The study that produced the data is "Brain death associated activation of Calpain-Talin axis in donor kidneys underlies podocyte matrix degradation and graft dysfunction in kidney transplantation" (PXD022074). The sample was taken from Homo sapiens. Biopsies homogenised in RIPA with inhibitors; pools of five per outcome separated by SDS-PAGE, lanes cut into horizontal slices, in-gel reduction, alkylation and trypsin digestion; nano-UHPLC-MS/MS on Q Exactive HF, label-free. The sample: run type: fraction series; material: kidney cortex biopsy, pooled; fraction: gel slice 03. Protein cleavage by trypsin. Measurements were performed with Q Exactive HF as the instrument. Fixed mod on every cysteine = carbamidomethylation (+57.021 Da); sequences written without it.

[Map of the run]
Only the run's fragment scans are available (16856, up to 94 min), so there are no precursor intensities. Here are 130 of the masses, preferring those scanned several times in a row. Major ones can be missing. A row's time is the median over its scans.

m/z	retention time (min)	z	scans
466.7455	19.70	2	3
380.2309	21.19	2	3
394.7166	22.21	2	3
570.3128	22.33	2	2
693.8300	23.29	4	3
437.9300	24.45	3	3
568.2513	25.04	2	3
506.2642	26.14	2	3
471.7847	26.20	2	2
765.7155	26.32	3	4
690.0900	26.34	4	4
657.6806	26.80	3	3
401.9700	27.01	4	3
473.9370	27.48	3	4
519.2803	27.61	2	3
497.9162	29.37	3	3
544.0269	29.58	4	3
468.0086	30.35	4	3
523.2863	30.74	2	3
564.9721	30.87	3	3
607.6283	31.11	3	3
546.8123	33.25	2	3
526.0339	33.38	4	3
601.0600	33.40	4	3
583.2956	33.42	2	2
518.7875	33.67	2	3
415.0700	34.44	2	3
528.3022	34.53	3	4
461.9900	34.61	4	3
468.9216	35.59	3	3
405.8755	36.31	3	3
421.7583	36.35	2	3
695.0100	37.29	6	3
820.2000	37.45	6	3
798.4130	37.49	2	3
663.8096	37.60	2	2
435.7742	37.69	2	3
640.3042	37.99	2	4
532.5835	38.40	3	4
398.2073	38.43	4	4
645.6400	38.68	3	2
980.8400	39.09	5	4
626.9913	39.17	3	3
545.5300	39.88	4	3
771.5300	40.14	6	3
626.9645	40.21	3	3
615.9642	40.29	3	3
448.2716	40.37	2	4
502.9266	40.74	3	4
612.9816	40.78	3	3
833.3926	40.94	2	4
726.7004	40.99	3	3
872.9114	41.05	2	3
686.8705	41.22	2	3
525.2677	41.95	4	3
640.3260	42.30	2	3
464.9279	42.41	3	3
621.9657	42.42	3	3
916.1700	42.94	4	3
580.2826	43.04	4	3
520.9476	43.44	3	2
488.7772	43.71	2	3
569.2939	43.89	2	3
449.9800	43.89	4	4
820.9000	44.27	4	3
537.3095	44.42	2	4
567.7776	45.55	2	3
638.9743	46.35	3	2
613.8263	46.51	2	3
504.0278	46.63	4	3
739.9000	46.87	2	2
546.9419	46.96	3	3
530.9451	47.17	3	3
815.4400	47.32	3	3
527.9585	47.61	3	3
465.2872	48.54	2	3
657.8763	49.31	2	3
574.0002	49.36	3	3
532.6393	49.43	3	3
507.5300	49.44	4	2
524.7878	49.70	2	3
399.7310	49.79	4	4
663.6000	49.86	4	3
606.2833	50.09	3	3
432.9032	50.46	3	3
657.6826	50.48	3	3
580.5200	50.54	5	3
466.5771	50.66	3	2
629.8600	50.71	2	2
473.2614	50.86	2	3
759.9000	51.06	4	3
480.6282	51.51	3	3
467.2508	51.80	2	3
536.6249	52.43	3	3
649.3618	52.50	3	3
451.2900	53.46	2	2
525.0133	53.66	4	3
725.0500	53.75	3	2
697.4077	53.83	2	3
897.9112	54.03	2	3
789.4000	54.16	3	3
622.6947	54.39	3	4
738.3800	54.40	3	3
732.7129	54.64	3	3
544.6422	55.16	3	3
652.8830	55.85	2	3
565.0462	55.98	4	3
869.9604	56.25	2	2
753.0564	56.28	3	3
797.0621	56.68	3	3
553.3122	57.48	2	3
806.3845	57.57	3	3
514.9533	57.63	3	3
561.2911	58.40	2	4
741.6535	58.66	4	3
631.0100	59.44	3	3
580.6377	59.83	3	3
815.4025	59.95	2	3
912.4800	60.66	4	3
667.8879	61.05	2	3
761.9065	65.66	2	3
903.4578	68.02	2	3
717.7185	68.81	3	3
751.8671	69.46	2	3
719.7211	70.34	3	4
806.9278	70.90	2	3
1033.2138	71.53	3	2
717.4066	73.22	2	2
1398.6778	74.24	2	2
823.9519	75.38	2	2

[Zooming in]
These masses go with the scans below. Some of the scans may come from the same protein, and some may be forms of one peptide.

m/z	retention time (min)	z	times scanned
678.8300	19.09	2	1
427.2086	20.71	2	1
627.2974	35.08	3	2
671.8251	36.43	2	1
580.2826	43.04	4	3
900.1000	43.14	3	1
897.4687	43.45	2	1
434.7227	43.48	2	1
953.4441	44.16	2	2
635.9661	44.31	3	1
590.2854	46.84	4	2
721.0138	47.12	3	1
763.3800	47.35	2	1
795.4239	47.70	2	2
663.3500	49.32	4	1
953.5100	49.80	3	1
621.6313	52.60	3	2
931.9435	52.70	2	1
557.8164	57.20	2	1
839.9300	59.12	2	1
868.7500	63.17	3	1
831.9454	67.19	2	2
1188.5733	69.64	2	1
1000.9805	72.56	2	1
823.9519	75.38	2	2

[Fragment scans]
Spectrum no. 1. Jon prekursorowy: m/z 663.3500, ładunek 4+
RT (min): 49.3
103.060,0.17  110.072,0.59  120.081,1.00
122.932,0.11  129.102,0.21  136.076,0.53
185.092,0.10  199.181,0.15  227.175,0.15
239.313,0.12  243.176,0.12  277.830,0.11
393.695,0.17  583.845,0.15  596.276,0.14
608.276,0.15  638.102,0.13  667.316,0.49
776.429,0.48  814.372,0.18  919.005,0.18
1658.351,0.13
Rank 1: SSVHANAFPSTPVNPLRLDVTYHK
How sure: 60%
Alternative assignments: -
From: Maltase-glucoamylase (MGAM, O43451), if the peptide is right
Ion assignments:
- imm(H), 110.072
- imm(F), 120.081
- y1-H2O, 129.102
- imm(Y), 136.076
- int(PS), 185.092
- b6, 596.276
- b7, 667.316
- y13 2+, 776.429
- b8, 814.372
- y16 2+, 919.005

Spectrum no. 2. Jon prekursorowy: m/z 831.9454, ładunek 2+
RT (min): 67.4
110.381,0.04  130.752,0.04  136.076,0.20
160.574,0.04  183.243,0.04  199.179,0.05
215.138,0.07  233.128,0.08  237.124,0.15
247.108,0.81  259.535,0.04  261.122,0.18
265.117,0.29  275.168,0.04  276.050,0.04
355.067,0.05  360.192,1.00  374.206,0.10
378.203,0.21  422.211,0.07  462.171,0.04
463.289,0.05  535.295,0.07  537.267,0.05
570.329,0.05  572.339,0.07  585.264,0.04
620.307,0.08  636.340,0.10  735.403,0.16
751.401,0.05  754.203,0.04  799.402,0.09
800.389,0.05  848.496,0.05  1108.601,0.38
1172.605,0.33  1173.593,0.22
Rank 1: YTLLPYLYTLM(ox)QK
How sure: 99%
Alternative assignments: -
From: Maltase-glucoamylase (MGAM, O43451)
Ion assignments:
- imm(Y), 136.076
- int(TL), 215.138
- int(PY-CO), 233.128
- a2, 237.124
- b2-H2O, 247.108
- int(PY), 261.122
- b2, 265.117
- y2, 275.168
- b3-H2O, 360.192
- int(LPY), 374.206
- b3, 378.203
- y3, 422.211
- y4, 535.295
- b5-H2O, 570.329
- y5-CH4SO, 572.339
- y5, 636.340
- y6-CH4SO, 735.403
- b6, 751.401
- y6, 799.402
- y9-CH4SO, 1108.601
- y9, 1172.605

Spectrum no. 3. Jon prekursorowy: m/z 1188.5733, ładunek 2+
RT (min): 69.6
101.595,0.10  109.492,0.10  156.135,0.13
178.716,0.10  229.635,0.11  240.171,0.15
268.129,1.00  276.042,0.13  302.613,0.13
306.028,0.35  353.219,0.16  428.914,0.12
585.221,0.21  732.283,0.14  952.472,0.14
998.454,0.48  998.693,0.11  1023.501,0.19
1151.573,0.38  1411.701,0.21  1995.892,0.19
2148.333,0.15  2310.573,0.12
Rank 1: (ac)-AGPLPDEQDFIQAYEEVREK
How sure: 90%
Alternative assignments: -
From: Isoform 9 of Plectin (PLEC, Q15149-9)
Ion assignments:
- b3, 268.129
- y7, 952.472
- y16 2+, 998.454
- y8, 1023.501
- y9, 1151.573
- y11, 1411.701
- y16, 1995.892

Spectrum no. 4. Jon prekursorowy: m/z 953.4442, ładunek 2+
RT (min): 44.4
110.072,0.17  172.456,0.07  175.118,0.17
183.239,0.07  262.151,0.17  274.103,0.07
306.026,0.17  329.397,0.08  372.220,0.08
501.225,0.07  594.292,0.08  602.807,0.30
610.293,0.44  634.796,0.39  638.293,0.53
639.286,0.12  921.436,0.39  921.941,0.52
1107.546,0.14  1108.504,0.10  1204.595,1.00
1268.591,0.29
Rank 1: DASLNHPPYM(ox)PYLESR
How sure: 90%
Alternative assignments: -
From: Maltase-glucoamylase (MGAM, O43451)
Ion assignments:
- imm(H), 110.072
- y1, 175.118
- y2, 262.151
- b3, 274.103
- b5, 501.225
- a6, 610.293
- y10 2+, 634.796
- b6, 638.293
- precursor-CH4SO 2+, 921.436
- precursor-CH4SO 2+ 13C, 921.941
- y9-CH4SO, 1107.546
- y10-CH4SO, 1204.595
- y10, 1268.591

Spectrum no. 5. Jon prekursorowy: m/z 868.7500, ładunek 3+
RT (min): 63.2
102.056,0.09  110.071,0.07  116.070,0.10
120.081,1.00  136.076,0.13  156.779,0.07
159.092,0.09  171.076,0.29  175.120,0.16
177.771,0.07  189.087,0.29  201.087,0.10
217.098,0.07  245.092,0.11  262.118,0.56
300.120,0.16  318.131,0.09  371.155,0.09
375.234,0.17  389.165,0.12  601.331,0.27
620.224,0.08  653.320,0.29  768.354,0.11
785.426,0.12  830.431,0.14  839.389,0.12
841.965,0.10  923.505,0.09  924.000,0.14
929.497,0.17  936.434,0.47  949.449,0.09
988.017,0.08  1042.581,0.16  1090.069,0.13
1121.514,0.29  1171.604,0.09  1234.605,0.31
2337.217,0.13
Rank 1: unknown

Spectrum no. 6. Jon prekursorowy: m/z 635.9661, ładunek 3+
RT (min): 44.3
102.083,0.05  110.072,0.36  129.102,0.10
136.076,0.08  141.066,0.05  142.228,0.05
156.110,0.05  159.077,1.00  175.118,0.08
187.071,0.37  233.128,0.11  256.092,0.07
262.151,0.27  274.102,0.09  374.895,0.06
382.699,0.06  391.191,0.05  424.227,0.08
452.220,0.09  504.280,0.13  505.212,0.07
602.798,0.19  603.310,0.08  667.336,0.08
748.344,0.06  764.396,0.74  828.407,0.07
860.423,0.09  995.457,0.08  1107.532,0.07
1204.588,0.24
Same neutral mass as scan 4, in a different charge state and at about the same time. The peaks in common include scan 4's b3, y1 and y2.
Rank 1: DASLNHPPYM(ox)PYLESR
How sure: 99%
Alternative assignments: -
From: Maltase-glucoamylase (MGAM, O43451)
Ion assignments:
- imm(H), 110.072
- imm(Y), 136.076
- a2, 159.077
- y1, 175.118
- b2, 187.071
- b3-H2O, 256.092
- y2, 262.151
- b3, 274.102
- y6 2+, 382.699
- y3, 391.191
- y4, 504.280
- int(PPYM(ox)), 505.212
- y5, 667.336
- y6, 764.396
- y14-CH4SO 2+, 828.407
- y14 2+, 860.423
- b9, 995.457

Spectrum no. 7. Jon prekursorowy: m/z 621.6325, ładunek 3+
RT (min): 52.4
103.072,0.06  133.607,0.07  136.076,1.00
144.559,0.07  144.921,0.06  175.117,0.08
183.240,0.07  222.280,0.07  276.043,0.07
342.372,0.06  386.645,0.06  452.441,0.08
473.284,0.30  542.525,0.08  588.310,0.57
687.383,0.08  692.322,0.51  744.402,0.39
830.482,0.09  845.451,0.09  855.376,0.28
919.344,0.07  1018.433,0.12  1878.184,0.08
Rank 1: ARWYDYYTGVDINAR
How sure: 99%
Alternative assignments: -
From: Maltase-glucoamylase (MGAM, O43451)
Ion assignments:
- imm(Y), 136.076
- y1, 175.117
- y4, 473.284
- y5, 588.310
- y6, 687.383
- b5, 692.322
- y7, 744.402
- y8, 845.451
- b6, 855.376
- b7, 1018.433

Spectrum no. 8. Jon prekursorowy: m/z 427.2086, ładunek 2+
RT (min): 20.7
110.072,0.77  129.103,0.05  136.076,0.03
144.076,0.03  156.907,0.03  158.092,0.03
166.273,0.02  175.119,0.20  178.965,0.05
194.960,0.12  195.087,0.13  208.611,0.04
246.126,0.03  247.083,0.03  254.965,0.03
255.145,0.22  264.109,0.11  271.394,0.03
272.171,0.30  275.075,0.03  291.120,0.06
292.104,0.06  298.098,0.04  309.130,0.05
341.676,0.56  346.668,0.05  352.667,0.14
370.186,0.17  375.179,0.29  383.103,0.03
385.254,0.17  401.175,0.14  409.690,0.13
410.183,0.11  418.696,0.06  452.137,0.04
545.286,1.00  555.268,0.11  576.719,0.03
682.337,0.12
Rank 1: NGHCIPR
How sure: 99%
Alternative assignments: -
From: Basement membrane-specific heparan sulfate proteoglycan core protein (HSPG2, P98160)
Ion assignments:
- imm(H), 110.072
- a2, 144.076
- y1-NH3, 158.092
- y1, 175.119
- int(GH), 195.087
- y2-NH3, 255.145
- y2, 272.171
- b3-H2O, 291.120
- b3-NH3, 292.104
- int(HC), 298.098
- b3, 309.130
- y5 2+, 341.676
- y6 2+, 370.186
- y3, 385.254
- precursor-NH3 2+, 418.696
- b4-NH3, 452.137
- y4, 545.286

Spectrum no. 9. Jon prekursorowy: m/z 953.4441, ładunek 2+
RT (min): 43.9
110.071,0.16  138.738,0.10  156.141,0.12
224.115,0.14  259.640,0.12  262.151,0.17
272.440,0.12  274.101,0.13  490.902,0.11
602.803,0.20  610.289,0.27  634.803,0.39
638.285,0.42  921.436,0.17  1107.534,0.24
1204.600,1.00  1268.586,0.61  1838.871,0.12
Same precursor as scan 4 and at about the same time. Recurring here: scan 4's b3, b6, y2, y10 and y10 2+.
Rank 1: DASLNHPPYM(ox)PYLESR
How sure: 60%
Alternative assignments: -
From: Maltase-glucoamylase (MGAM, O43451), if the peptide is right
Ion assignments:
- imm(H), 110.071
- y2, 262.151
- b3, 274.101
- y10-CH4SO 2+, 602.803
- a6, 610.289
- y10 2+, 634.803
- b6, 638.285
- precursor-CH4SO 2+, 921.436
- y9-CH4SO, 1107.534
- y10, 1268.586

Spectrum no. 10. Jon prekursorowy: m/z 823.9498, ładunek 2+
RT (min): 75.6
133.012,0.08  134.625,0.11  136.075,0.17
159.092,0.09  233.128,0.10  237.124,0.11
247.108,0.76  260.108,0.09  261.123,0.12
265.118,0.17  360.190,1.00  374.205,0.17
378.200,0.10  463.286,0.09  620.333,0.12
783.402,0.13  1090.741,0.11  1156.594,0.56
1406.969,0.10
Relative to scan 2, the neutral mass is about 15.99 Da lighter. The peaks in common include scan 2's b2 and b3. Shifted by that mass: that scan's y6 to 783.402, y9 to 1156.594.
Rank 1: YTLLPYLYTLMQK
How sure: 90%
Alternative assignments: -
From: Maltase-glucoamylase (MGAM, O43451)
Ion assignments:
- imm(Y), 136.075
- int(PY-CO), 233.128
- a2, 237.124
- b2-H2O, 247.108
- int(PY), 261.123
- b2, 265.118
- b3-H2O, 360.190
- int(LPY), 374.205
- b3, 378.200
- y5, 620.333
- y6, 783.402
- y9, 1156.594

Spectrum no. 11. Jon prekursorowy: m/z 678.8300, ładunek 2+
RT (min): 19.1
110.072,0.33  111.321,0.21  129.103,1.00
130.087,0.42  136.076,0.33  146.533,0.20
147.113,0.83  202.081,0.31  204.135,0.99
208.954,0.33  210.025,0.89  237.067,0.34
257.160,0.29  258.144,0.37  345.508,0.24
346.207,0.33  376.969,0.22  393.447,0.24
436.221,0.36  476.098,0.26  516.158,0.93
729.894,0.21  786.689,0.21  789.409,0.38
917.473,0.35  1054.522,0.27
Rank 1: NSTHQNSLEAQK
How sure: 99%
Alternative assignments: -
From: Extracellular calcium-sensing receptor (CASR, P41180)
Ion assignments:
- imm(H), 110.072
- y1-H2O, 129.103
- y1-NH3, 130.087
- y1, 147.113
- b2, 202.081
- y2-H2O, 257.160
- y2-NH3, 258.144
- y3, 346.207
- y7, 789.409
- y8, 917.473
- y9, 1054.522

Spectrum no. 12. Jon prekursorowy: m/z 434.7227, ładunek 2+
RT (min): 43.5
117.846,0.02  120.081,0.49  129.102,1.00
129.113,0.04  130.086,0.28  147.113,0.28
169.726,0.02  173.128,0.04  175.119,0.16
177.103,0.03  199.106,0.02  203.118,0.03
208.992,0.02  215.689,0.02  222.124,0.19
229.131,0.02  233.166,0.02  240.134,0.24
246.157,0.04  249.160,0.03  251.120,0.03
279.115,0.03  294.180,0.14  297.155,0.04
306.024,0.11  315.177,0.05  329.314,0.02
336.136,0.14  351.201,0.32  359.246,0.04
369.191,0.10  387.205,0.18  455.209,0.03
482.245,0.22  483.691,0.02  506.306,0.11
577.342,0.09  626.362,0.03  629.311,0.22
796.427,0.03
Rank 1: (pyro)-QKFMGFK
How sure: 99%
Alternative assignments: -
From: Maltase-glucoamylase (MGAM, O43451)
Ion assignments:
- imm(F), 120.081
- y1-H2O, 129.102
- y1-NH3, 130.086
- y1, 147.113
- b2-H2O, 222.124
- b2, 240.134
- int(FM-CO), 251.120
- int(FM), 279.115
- y2, 294.180
- int(FMG), 336.136
- y3, 351.201
- b3-H2O, 369.191
- b3, 387.205
- y4, 482.245
- y5, 629.311
Probably co-isolated: TGRLPEAAFLAR/3 at m/z 434.58, with y1 175.119, y2 246.157, b3 315.177, y4 506.306, y5 577.342, b8 796.427

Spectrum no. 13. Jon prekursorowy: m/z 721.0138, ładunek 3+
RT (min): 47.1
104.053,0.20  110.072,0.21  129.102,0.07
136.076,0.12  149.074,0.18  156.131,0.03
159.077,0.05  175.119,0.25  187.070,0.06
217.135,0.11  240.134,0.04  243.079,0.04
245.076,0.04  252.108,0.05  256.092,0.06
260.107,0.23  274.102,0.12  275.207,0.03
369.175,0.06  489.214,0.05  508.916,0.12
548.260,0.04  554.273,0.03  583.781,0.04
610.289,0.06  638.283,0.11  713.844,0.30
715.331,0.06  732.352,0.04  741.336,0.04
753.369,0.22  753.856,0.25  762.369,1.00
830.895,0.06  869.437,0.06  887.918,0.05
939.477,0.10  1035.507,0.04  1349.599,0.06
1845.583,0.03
Compared with scan 6, this peptide measures about 255.14 Da heavier. Shared peaks include that scan's b2, b3 and y1.
Rank 1: DASLNHPPYMPYLESRDR
How sure: 90%
Alternative assignments: -
From: Maltase-glucoamylase (MGAM, O43451)
Ion assignments:
- imm(M), 104.053
- imm(H), 110.072
- imm(Y), 136.076
- a2, 159.077
- y1, 175.119
- b2, 187.070
- int(NH), 252.108
- b3-H2O, 256.092
- b3, 274.102
- b4-H2O, 369.175
- int(PPYM), 489.214
- y9 2+, 583.781
- a6, 610.289
- b6, 638.283
- y11 2+, 713.844
- precursor-NH3 3+, 715.331
- b13-H2O 2+, 741.336
- y12-H2O 2+, 753.369
- y12-NH3 2+, 753.856
- y12 2+, 762.369
- y13 2+, 830.895
- y14 2+, 887.918
- y8, 1035.507

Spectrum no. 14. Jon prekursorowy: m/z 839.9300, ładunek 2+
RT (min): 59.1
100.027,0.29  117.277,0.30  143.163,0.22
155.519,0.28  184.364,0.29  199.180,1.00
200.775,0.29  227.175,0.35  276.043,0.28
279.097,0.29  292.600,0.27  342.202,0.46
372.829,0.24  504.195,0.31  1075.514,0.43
Rank 1: LLDYVATVEDEAAAAK
How sure: 60%
Alternative assignments: -
From: Dual E2 ubiquitin-conjugating enzyme/E3 ubiquitin-protein ligase BIRC6 (BIRC6, Q9NR09), if the peptide is right
Ion assignments:
- a2, 199.180
- b2, 227.175
- int(DY), 279.097
- b3, 342.202
- y11, 1075.514

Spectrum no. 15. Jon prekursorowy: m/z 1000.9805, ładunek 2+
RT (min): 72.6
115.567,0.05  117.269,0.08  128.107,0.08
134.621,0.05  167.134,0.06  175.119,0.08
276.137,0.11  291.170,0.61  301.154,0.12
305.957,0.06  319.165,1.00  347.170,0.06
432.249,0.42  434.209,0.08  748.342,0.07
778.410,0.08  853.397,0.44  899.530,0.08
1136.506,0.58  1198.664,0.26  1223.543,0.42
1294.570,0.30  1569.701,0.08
Rank 1: (ac)-LYIFQASPADAGQYVCR
How sure: 35%
Alternative assignments: -
From: Basement membrane-specific heparan sulfate proteoglycan core protein (HSPG2, P98160), if the peptide is right
Ion assignments:
- a1, 128.107
- y1, 175.119
- a2, 291.170
- b2-H2O, 301.154
- b2, 319.165
- int(FQA), 347.170
- b3, 432.249
- b6, 778.410
- y7, 853.397
- y10, 1136.506
- y11, 1223.543
- y12, 1294.570
- y14, 1569.701

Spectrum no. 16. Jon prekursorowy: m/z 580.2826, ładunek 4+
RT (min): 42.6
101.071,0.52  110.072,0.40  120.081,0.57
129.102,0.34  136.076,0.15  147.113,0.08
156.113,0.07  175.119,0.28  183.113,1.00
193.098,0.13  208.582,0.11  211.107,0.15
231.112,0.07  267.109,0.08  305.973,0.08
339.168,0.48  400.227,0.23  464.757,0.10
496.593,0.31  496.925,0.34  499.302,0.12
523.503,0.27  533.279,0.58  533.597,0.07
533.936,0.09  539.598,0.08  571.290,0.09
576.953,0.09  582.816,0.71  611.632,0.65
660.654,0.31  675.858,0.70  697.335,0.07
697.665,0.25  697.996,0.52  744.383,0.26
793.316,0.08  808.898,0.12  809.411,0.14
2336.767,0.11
Rank 1: (pyro)-QVQFSEEHWVHESGRPVQR
How sure: 99%
Alternative assignments: -
From: Basement membrane-specific heparan sulfate proteoglycan core protein (HSPG2, P98160)
Ion assignments:
- imm(Q), 101.071
- imm(H), 110.072
- imm(F), 120.081
- y1, 175.119
- a2, 183.113
- b2-H2O, 193.098
- b2, 211.107
- int(EH), 267.109
- b3, 339.168
- y7 2+, 400.227
- y8 2+, 464.757
- y12 3+, 496.593
- y12 3+ 13C, 496.925
- y4, 499.302
- y9 2+, 533.279
- y13 3+, 539.598
- y10 2+, 582.816
- y15 3+, 611.632
- y16 3+, 660.654
- y11 2+, 675.858
- y12 2+, 744.383
- y13 2+, 808.898

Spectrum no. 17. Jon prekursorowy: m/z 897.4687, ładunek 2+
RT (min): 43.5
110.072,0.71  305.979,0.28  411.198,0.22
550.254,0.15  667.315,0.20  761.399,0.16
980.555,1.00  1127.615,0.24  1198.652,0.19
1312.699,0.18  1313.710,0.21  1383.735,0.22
Rank 1: SSVHANAFPSTPVNPLR
How sure: 90%
Alternative assignments: -
From: Maltase-glucoamylase (MGAM, O43451)
Ion assignments:
- imm(H), 110.072
- b4, 411.198
- b11 2+, 550.254
- b7, 667.315
- y9, 980.555
- y10, 1127.615
- y11, 1198.652
- y12, 1312.699
- y12 13C, 1313.710
- y13, 1383.735

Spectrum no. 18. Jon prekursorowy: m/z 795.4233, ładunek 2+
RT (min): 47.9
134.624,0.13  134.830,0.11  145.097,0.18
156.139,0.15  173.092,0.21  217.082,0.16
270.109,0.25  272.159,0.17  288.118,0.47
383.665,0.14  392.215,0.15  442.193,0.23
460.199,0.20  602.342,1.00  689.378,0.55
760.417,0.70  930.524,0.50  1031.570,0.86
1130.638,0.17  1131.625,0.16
Rank 1: TADTAVTGLASPLSTGK
How sure: 99%
Alternative assignments: -
From: Collagen alpha-1(XV) chain (COL15A1, P39059)
Ion assignments:
- a2, 145.097
- b2, 173.092
- int(DT), 217.082
- b3-H2O, 270.109
- int(TAV), 272.159
- b3, 288.118
- y4, 392.215
- b5-H2O, 442.193
- b5, 460.199
- y6, 602.342
- y7, 689.378
- y8, 760.417
- y10, 930.524
- y11, 1031.570
- y12, 1130.638

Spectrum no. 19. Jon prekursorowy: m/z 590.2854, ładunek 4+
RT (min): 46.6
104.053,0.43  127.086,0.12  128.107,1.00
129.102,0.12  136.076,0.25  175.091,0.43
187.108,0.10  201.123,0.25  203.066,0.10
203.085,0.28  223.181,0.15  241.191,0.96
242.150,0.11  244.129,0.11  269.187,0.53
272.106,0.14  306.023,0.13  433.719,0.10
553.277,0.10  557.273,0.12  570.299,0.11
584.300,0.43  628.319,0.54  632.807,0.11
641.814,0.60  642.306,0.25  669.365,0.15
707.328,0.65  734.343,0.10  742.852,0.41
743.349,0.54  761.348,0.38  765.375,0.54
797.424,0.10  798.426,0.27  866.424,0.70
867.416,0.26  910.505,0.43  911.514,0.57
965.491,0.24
Rank 1: MASVGLSDIAMDTTVTHATSHGR
How sure: 99%
Alternative assignments: -
From: Basement membrane-specific heparan sulfate proteoglycan core protein (HSPG2, P98160)
Ion assignments:
- imm(M), 104.053
- a2, 175.091
- int(SV), 187.108
- int(LS), 201.123
- int(SD), 203.066
- b2, 203.085
- int(SVG), 244.129
- b3-H2O, 272.106
- y8 2+, 433.719
- y5, 557.273
- y11 2+, 584.300
- y6, 628.319
- y12-H2O 2+, 632.807
- y12 2+, 641.814
- y13 2+, 707.328
- y14-NH3 2+, 734.343
- y14 2+, 742.852
- b8-H2O, 743.349
- b8, 761.348
- y7, 765.375
- y8, 866.424
- y9, 965.491

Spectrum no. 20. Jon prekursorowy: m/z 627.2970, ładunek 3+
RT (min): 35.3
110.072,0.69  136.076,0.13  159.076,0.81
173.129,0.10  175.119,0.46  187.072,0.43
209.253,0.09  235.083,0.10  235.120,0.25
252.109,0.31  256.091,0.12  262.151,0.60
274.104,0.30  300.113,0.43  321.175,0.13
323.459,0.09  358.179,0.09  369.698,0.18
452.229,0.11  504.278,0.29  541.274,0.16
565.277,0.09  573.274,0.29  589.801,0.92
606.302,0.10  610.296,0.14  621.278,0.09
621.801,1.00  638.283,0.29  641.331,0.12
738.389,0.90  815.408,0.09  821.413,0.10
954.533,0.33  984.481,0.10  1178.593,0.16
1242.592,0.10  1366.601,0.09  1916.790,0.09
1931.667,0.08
Rank 1: DASLNHPPYM(ox)PHLESR
How sure: 99%
Alternative assignments: -
From: Maltase-glucoamylase (MGAM, O43451)
Ion assignments:
- imm(H), 110.072
- imm(Y), 136.076
- a2, 159.076
- y1, 175.119
- b2, 187.072
- int(HP), 235.120
- int(NH), 252.109
- b3-H2O, 256.091
- y2, 262.151
- b3, 274.104
- y5 2+, 321.175
- int(PPY), 358.179
- y6 2+, 369.698
- y4, 504.278
- y9-CH4SO 2+, 541.274
- y14 3+, 565.277
- y9 2+, 573.274
- y10-CH4SO 2+, 589.801
- a6, 610.296
- y10 2+, 621.801
- b6, 638.283
- y5, 641.331
- y6, 738.389
- y10-CH4SO, 1178.593
- y10, 1242.592

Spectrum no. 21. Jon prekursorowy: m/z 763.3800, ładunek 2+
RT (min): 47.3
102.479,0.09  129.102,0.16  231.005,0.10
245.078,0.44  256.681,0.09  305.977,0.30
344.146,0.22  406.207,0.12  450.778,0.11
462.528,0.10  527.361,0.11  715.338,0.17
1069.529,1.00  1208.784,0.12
Rank 1: EDVIPSGIPQAEDR
How sure: 90%
Alternative assignments: -
From: Nesprin-1 (SYNE1, Q8NF91)
Ion assignments:
- b2, 245.078
- b3, 344.146
- y7-NH3 2+, 406.207
- y6, 715.338
- y10, 1069.529

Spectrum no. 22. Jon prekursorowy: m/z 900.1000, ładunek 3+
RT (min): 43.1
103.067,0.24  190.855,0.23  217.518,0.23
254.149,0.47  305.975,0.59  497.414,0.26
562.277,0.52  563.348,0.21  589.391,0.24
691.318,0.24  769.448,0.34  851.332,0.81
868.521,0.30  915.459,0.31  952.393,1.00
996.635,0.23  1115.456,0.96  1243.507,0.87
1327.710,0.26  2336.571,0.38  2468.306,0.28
Rank 1: GTLIIRDVKESDQGAYTCEAMNAR
How sure: 90%
Alternative assignments: -
From: Basement membrane-specific heparan sulfate proteoglycan core protein (HSPG2, P98160)
Ion assignments:
- b3-H2O, 254.149
- y5, 562.277
- y6, 691.318
- b7, 769.448
- b8, 868.521
- b17-H2O 2+, 915.459
- y8, 952.393
- b9, 996.635
- y9, 1115.456
- y11, 1243.507
- b12, 1327.710

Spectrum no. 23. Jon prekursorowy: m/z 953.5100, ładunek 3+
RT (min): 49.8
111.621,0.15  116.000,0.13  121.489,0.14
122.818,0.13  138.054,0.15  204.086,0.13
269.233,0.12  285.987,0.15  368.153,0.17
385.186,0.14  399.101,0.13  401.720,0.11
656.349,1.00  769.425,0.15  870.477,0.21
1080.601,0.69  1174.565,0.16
Rank 1: QQQPLALTQQEQQQQPLTLPQQQR isolated at M+1
How sure: 55%
Alternative assignments: -
From: Extracellular calcium-sensing receptor (CASR, P41180), if the peptide is right
Ion assignments:
- b3-NH3, 368.153
- b3, 385.186
- y5, 656.349
- y6, 769.425
- y7, 870.477
- y9, 1080.601

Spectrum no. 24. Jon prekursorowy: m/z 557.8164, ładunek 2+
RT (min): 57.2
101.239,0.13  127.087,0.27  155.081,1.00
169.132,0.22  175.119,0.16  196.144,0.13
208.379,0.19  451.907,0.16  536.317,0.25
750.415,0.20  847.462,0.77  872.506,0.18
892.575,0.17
Rank 1: GPLPVDTFLR
How sure: 99%
Alternative assignments: -
From: Extracellular calcium-sensing receptor (CASR, P41180)
Ion assignments:
- a2, 127.087
- b2, 155.081
- y1, 175.119
- y4, 536.317
- y6, 750.415
- y7, 847.462

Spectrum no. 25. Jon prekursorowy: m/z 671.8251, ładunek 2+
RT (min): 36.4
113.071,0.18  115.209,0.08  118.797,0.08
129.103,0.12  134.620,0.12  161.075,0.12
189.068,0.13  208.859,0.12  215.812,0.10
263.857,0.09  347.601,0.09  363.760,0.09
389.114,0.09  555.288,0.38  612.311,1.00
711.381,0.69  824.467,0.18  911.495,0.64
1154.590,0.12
Rank 1: GMDGASIVGP(ox)P(ox)GPR
How sure: 20%
Alternative assignments: GMDGASIVGPP(ox)GP(ox)R (prob. 20%)
Same sequence; the site is what is uncertain.
From: Collagen alpha-1(XV) chain (COL15A1, P39059), if the peptide is right
Ion assignments, taking the likeliest candidate:
- a2, 161.075
- b2, 189.068
- y5, 555.288
- y6, 612.311
- y7, 711.381
- y8, 824.467
- y9, 911.495
- y12, 1154.590

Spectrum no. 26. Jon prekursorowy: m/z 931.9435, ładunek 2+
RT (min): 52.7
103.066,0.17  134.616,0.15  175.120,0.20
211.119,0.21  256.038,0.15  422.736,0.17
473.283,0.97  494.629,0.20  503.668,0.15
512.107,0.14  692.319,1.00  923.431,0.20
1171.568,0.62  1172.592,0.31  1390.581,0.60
The same neutral mass as scan 7, at another charge and at about the same time. Recurring here: scan 7's b5, y1 and y4.
Rank 1: ARWYDYYTGVDINAR
How sure: 60%
Alternative assignments: -
From: Maltase-glucoamylase (MGAM, O43451), if the peptide is right
Ion assignments:
- y1, 175.120
- b2-NH3, 211.119
- y4, 473.283
- b5, 692.319
- precursor-NH3 2+, 923.431
- y10, 1171.568
- b11, 1390.581

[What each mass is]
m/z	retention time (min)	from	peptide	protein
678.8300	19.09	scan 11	NSTHQNSLEAQK	CASR
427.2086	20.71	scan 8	NGHCIPR	HSPG2
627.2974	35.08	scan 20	DASLNHPPYM(ox)PHLESR	MGAM
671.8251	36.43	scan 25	GMDGASIVGP(ox)P(ox)GPR (only a guess)	COL15A1, if the peptide is right
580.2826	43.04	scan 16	(pyro)-QVQFSEEHWVHESGRPVQR	HSPG2
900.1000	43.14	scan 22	GTLIIRDVKESDQGAYTCEAMNAR	HSPG2
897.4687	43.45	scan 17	SSVHANAFPSTPVNPLR	MGAM
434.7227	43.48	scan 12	(pyro)-QKFMGFK	MGAM
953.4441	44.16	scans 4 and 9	DASLNHPPYM(ox)PYLESR	MGAM
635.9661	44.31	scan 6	DASLNHPPYM(ox)PYLESR	MGAM
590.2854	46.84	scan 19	MASVGLSDIAMDTTVTHATSHGR	HSPG2
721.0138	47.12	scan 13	DASLNHPPYMPYLESRDR	MGAM
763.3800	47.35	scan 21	EDVIPSGIPQAEDR	SYNE1
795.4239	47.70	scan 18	TADTAVTGLASPLSTGK	COL15A1
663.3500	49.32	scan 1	SSVHANAFPSTPVNPLRLDVTYHK (uncertain)	MGAM, if the peptide is right
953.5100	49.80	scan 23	QQQPLALTQQEQQQQPLTLPQQQR isolated at M+1 (uncertain)	CASR, if the peptide is right
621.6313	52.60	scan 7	ARWYDYYTGVDINAR	MGAM
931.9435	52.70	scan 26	ARWYDYYTGVDINAR (uncertain)	MGAM, if the peptide is right
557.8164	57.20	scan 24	GPLPVDTFLR	CASR
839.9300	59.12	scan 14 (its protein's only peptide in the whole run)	LLDYVATVEDEAAAAK (uncertain)	BIRC6, if the peptide is right (rests on one peptide)
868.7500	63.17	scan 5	unknown	-
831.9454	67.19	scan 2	YTLLPYLYTLM(ox)QK	MGAM
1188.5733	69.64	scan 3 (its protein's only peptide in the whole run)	(ac)-AGPLPDEQDFIQAYEEVREK	PLEC (rests on one peptide)
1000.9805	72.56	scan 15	(ac)-LYIFQASPADAGQYVCR (only a guess)	HSPG2, if the peptide is right
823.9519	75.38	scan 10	YTLLPYLYTLMQK	MGAM

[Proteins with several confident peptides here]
- Scans 2, 4, 6, 7, 10, 12, 13, 17 and 20: 7 peptides of Maltase-glucoamylase (MGAM, O43451). These scans cover residues 1438-1453, 1613-1625, 1680-1694, 1919-1935, 2334-2351 and 2627-2633 of its 2753 residues. Scans 1, 9 and 26 may belong here too.
- Scans 8, 16, 19 and 22: 4 peptides of Basement membrane-specific heparan sulfate proteoglycan core protein (HSPG2, P98160). These scans cover residues 294-300, 462-485, 661-679 and 702-724 of its 4391 residues. Scan 15 may belong here too.
- Scans 11 and 24: 2 peptides of Extracellular calcium-sensing receptor (CASR, P41180). These scans cover residues 366-375 and 991-1002 of its 1078 residues. Scan 23 may belong here too.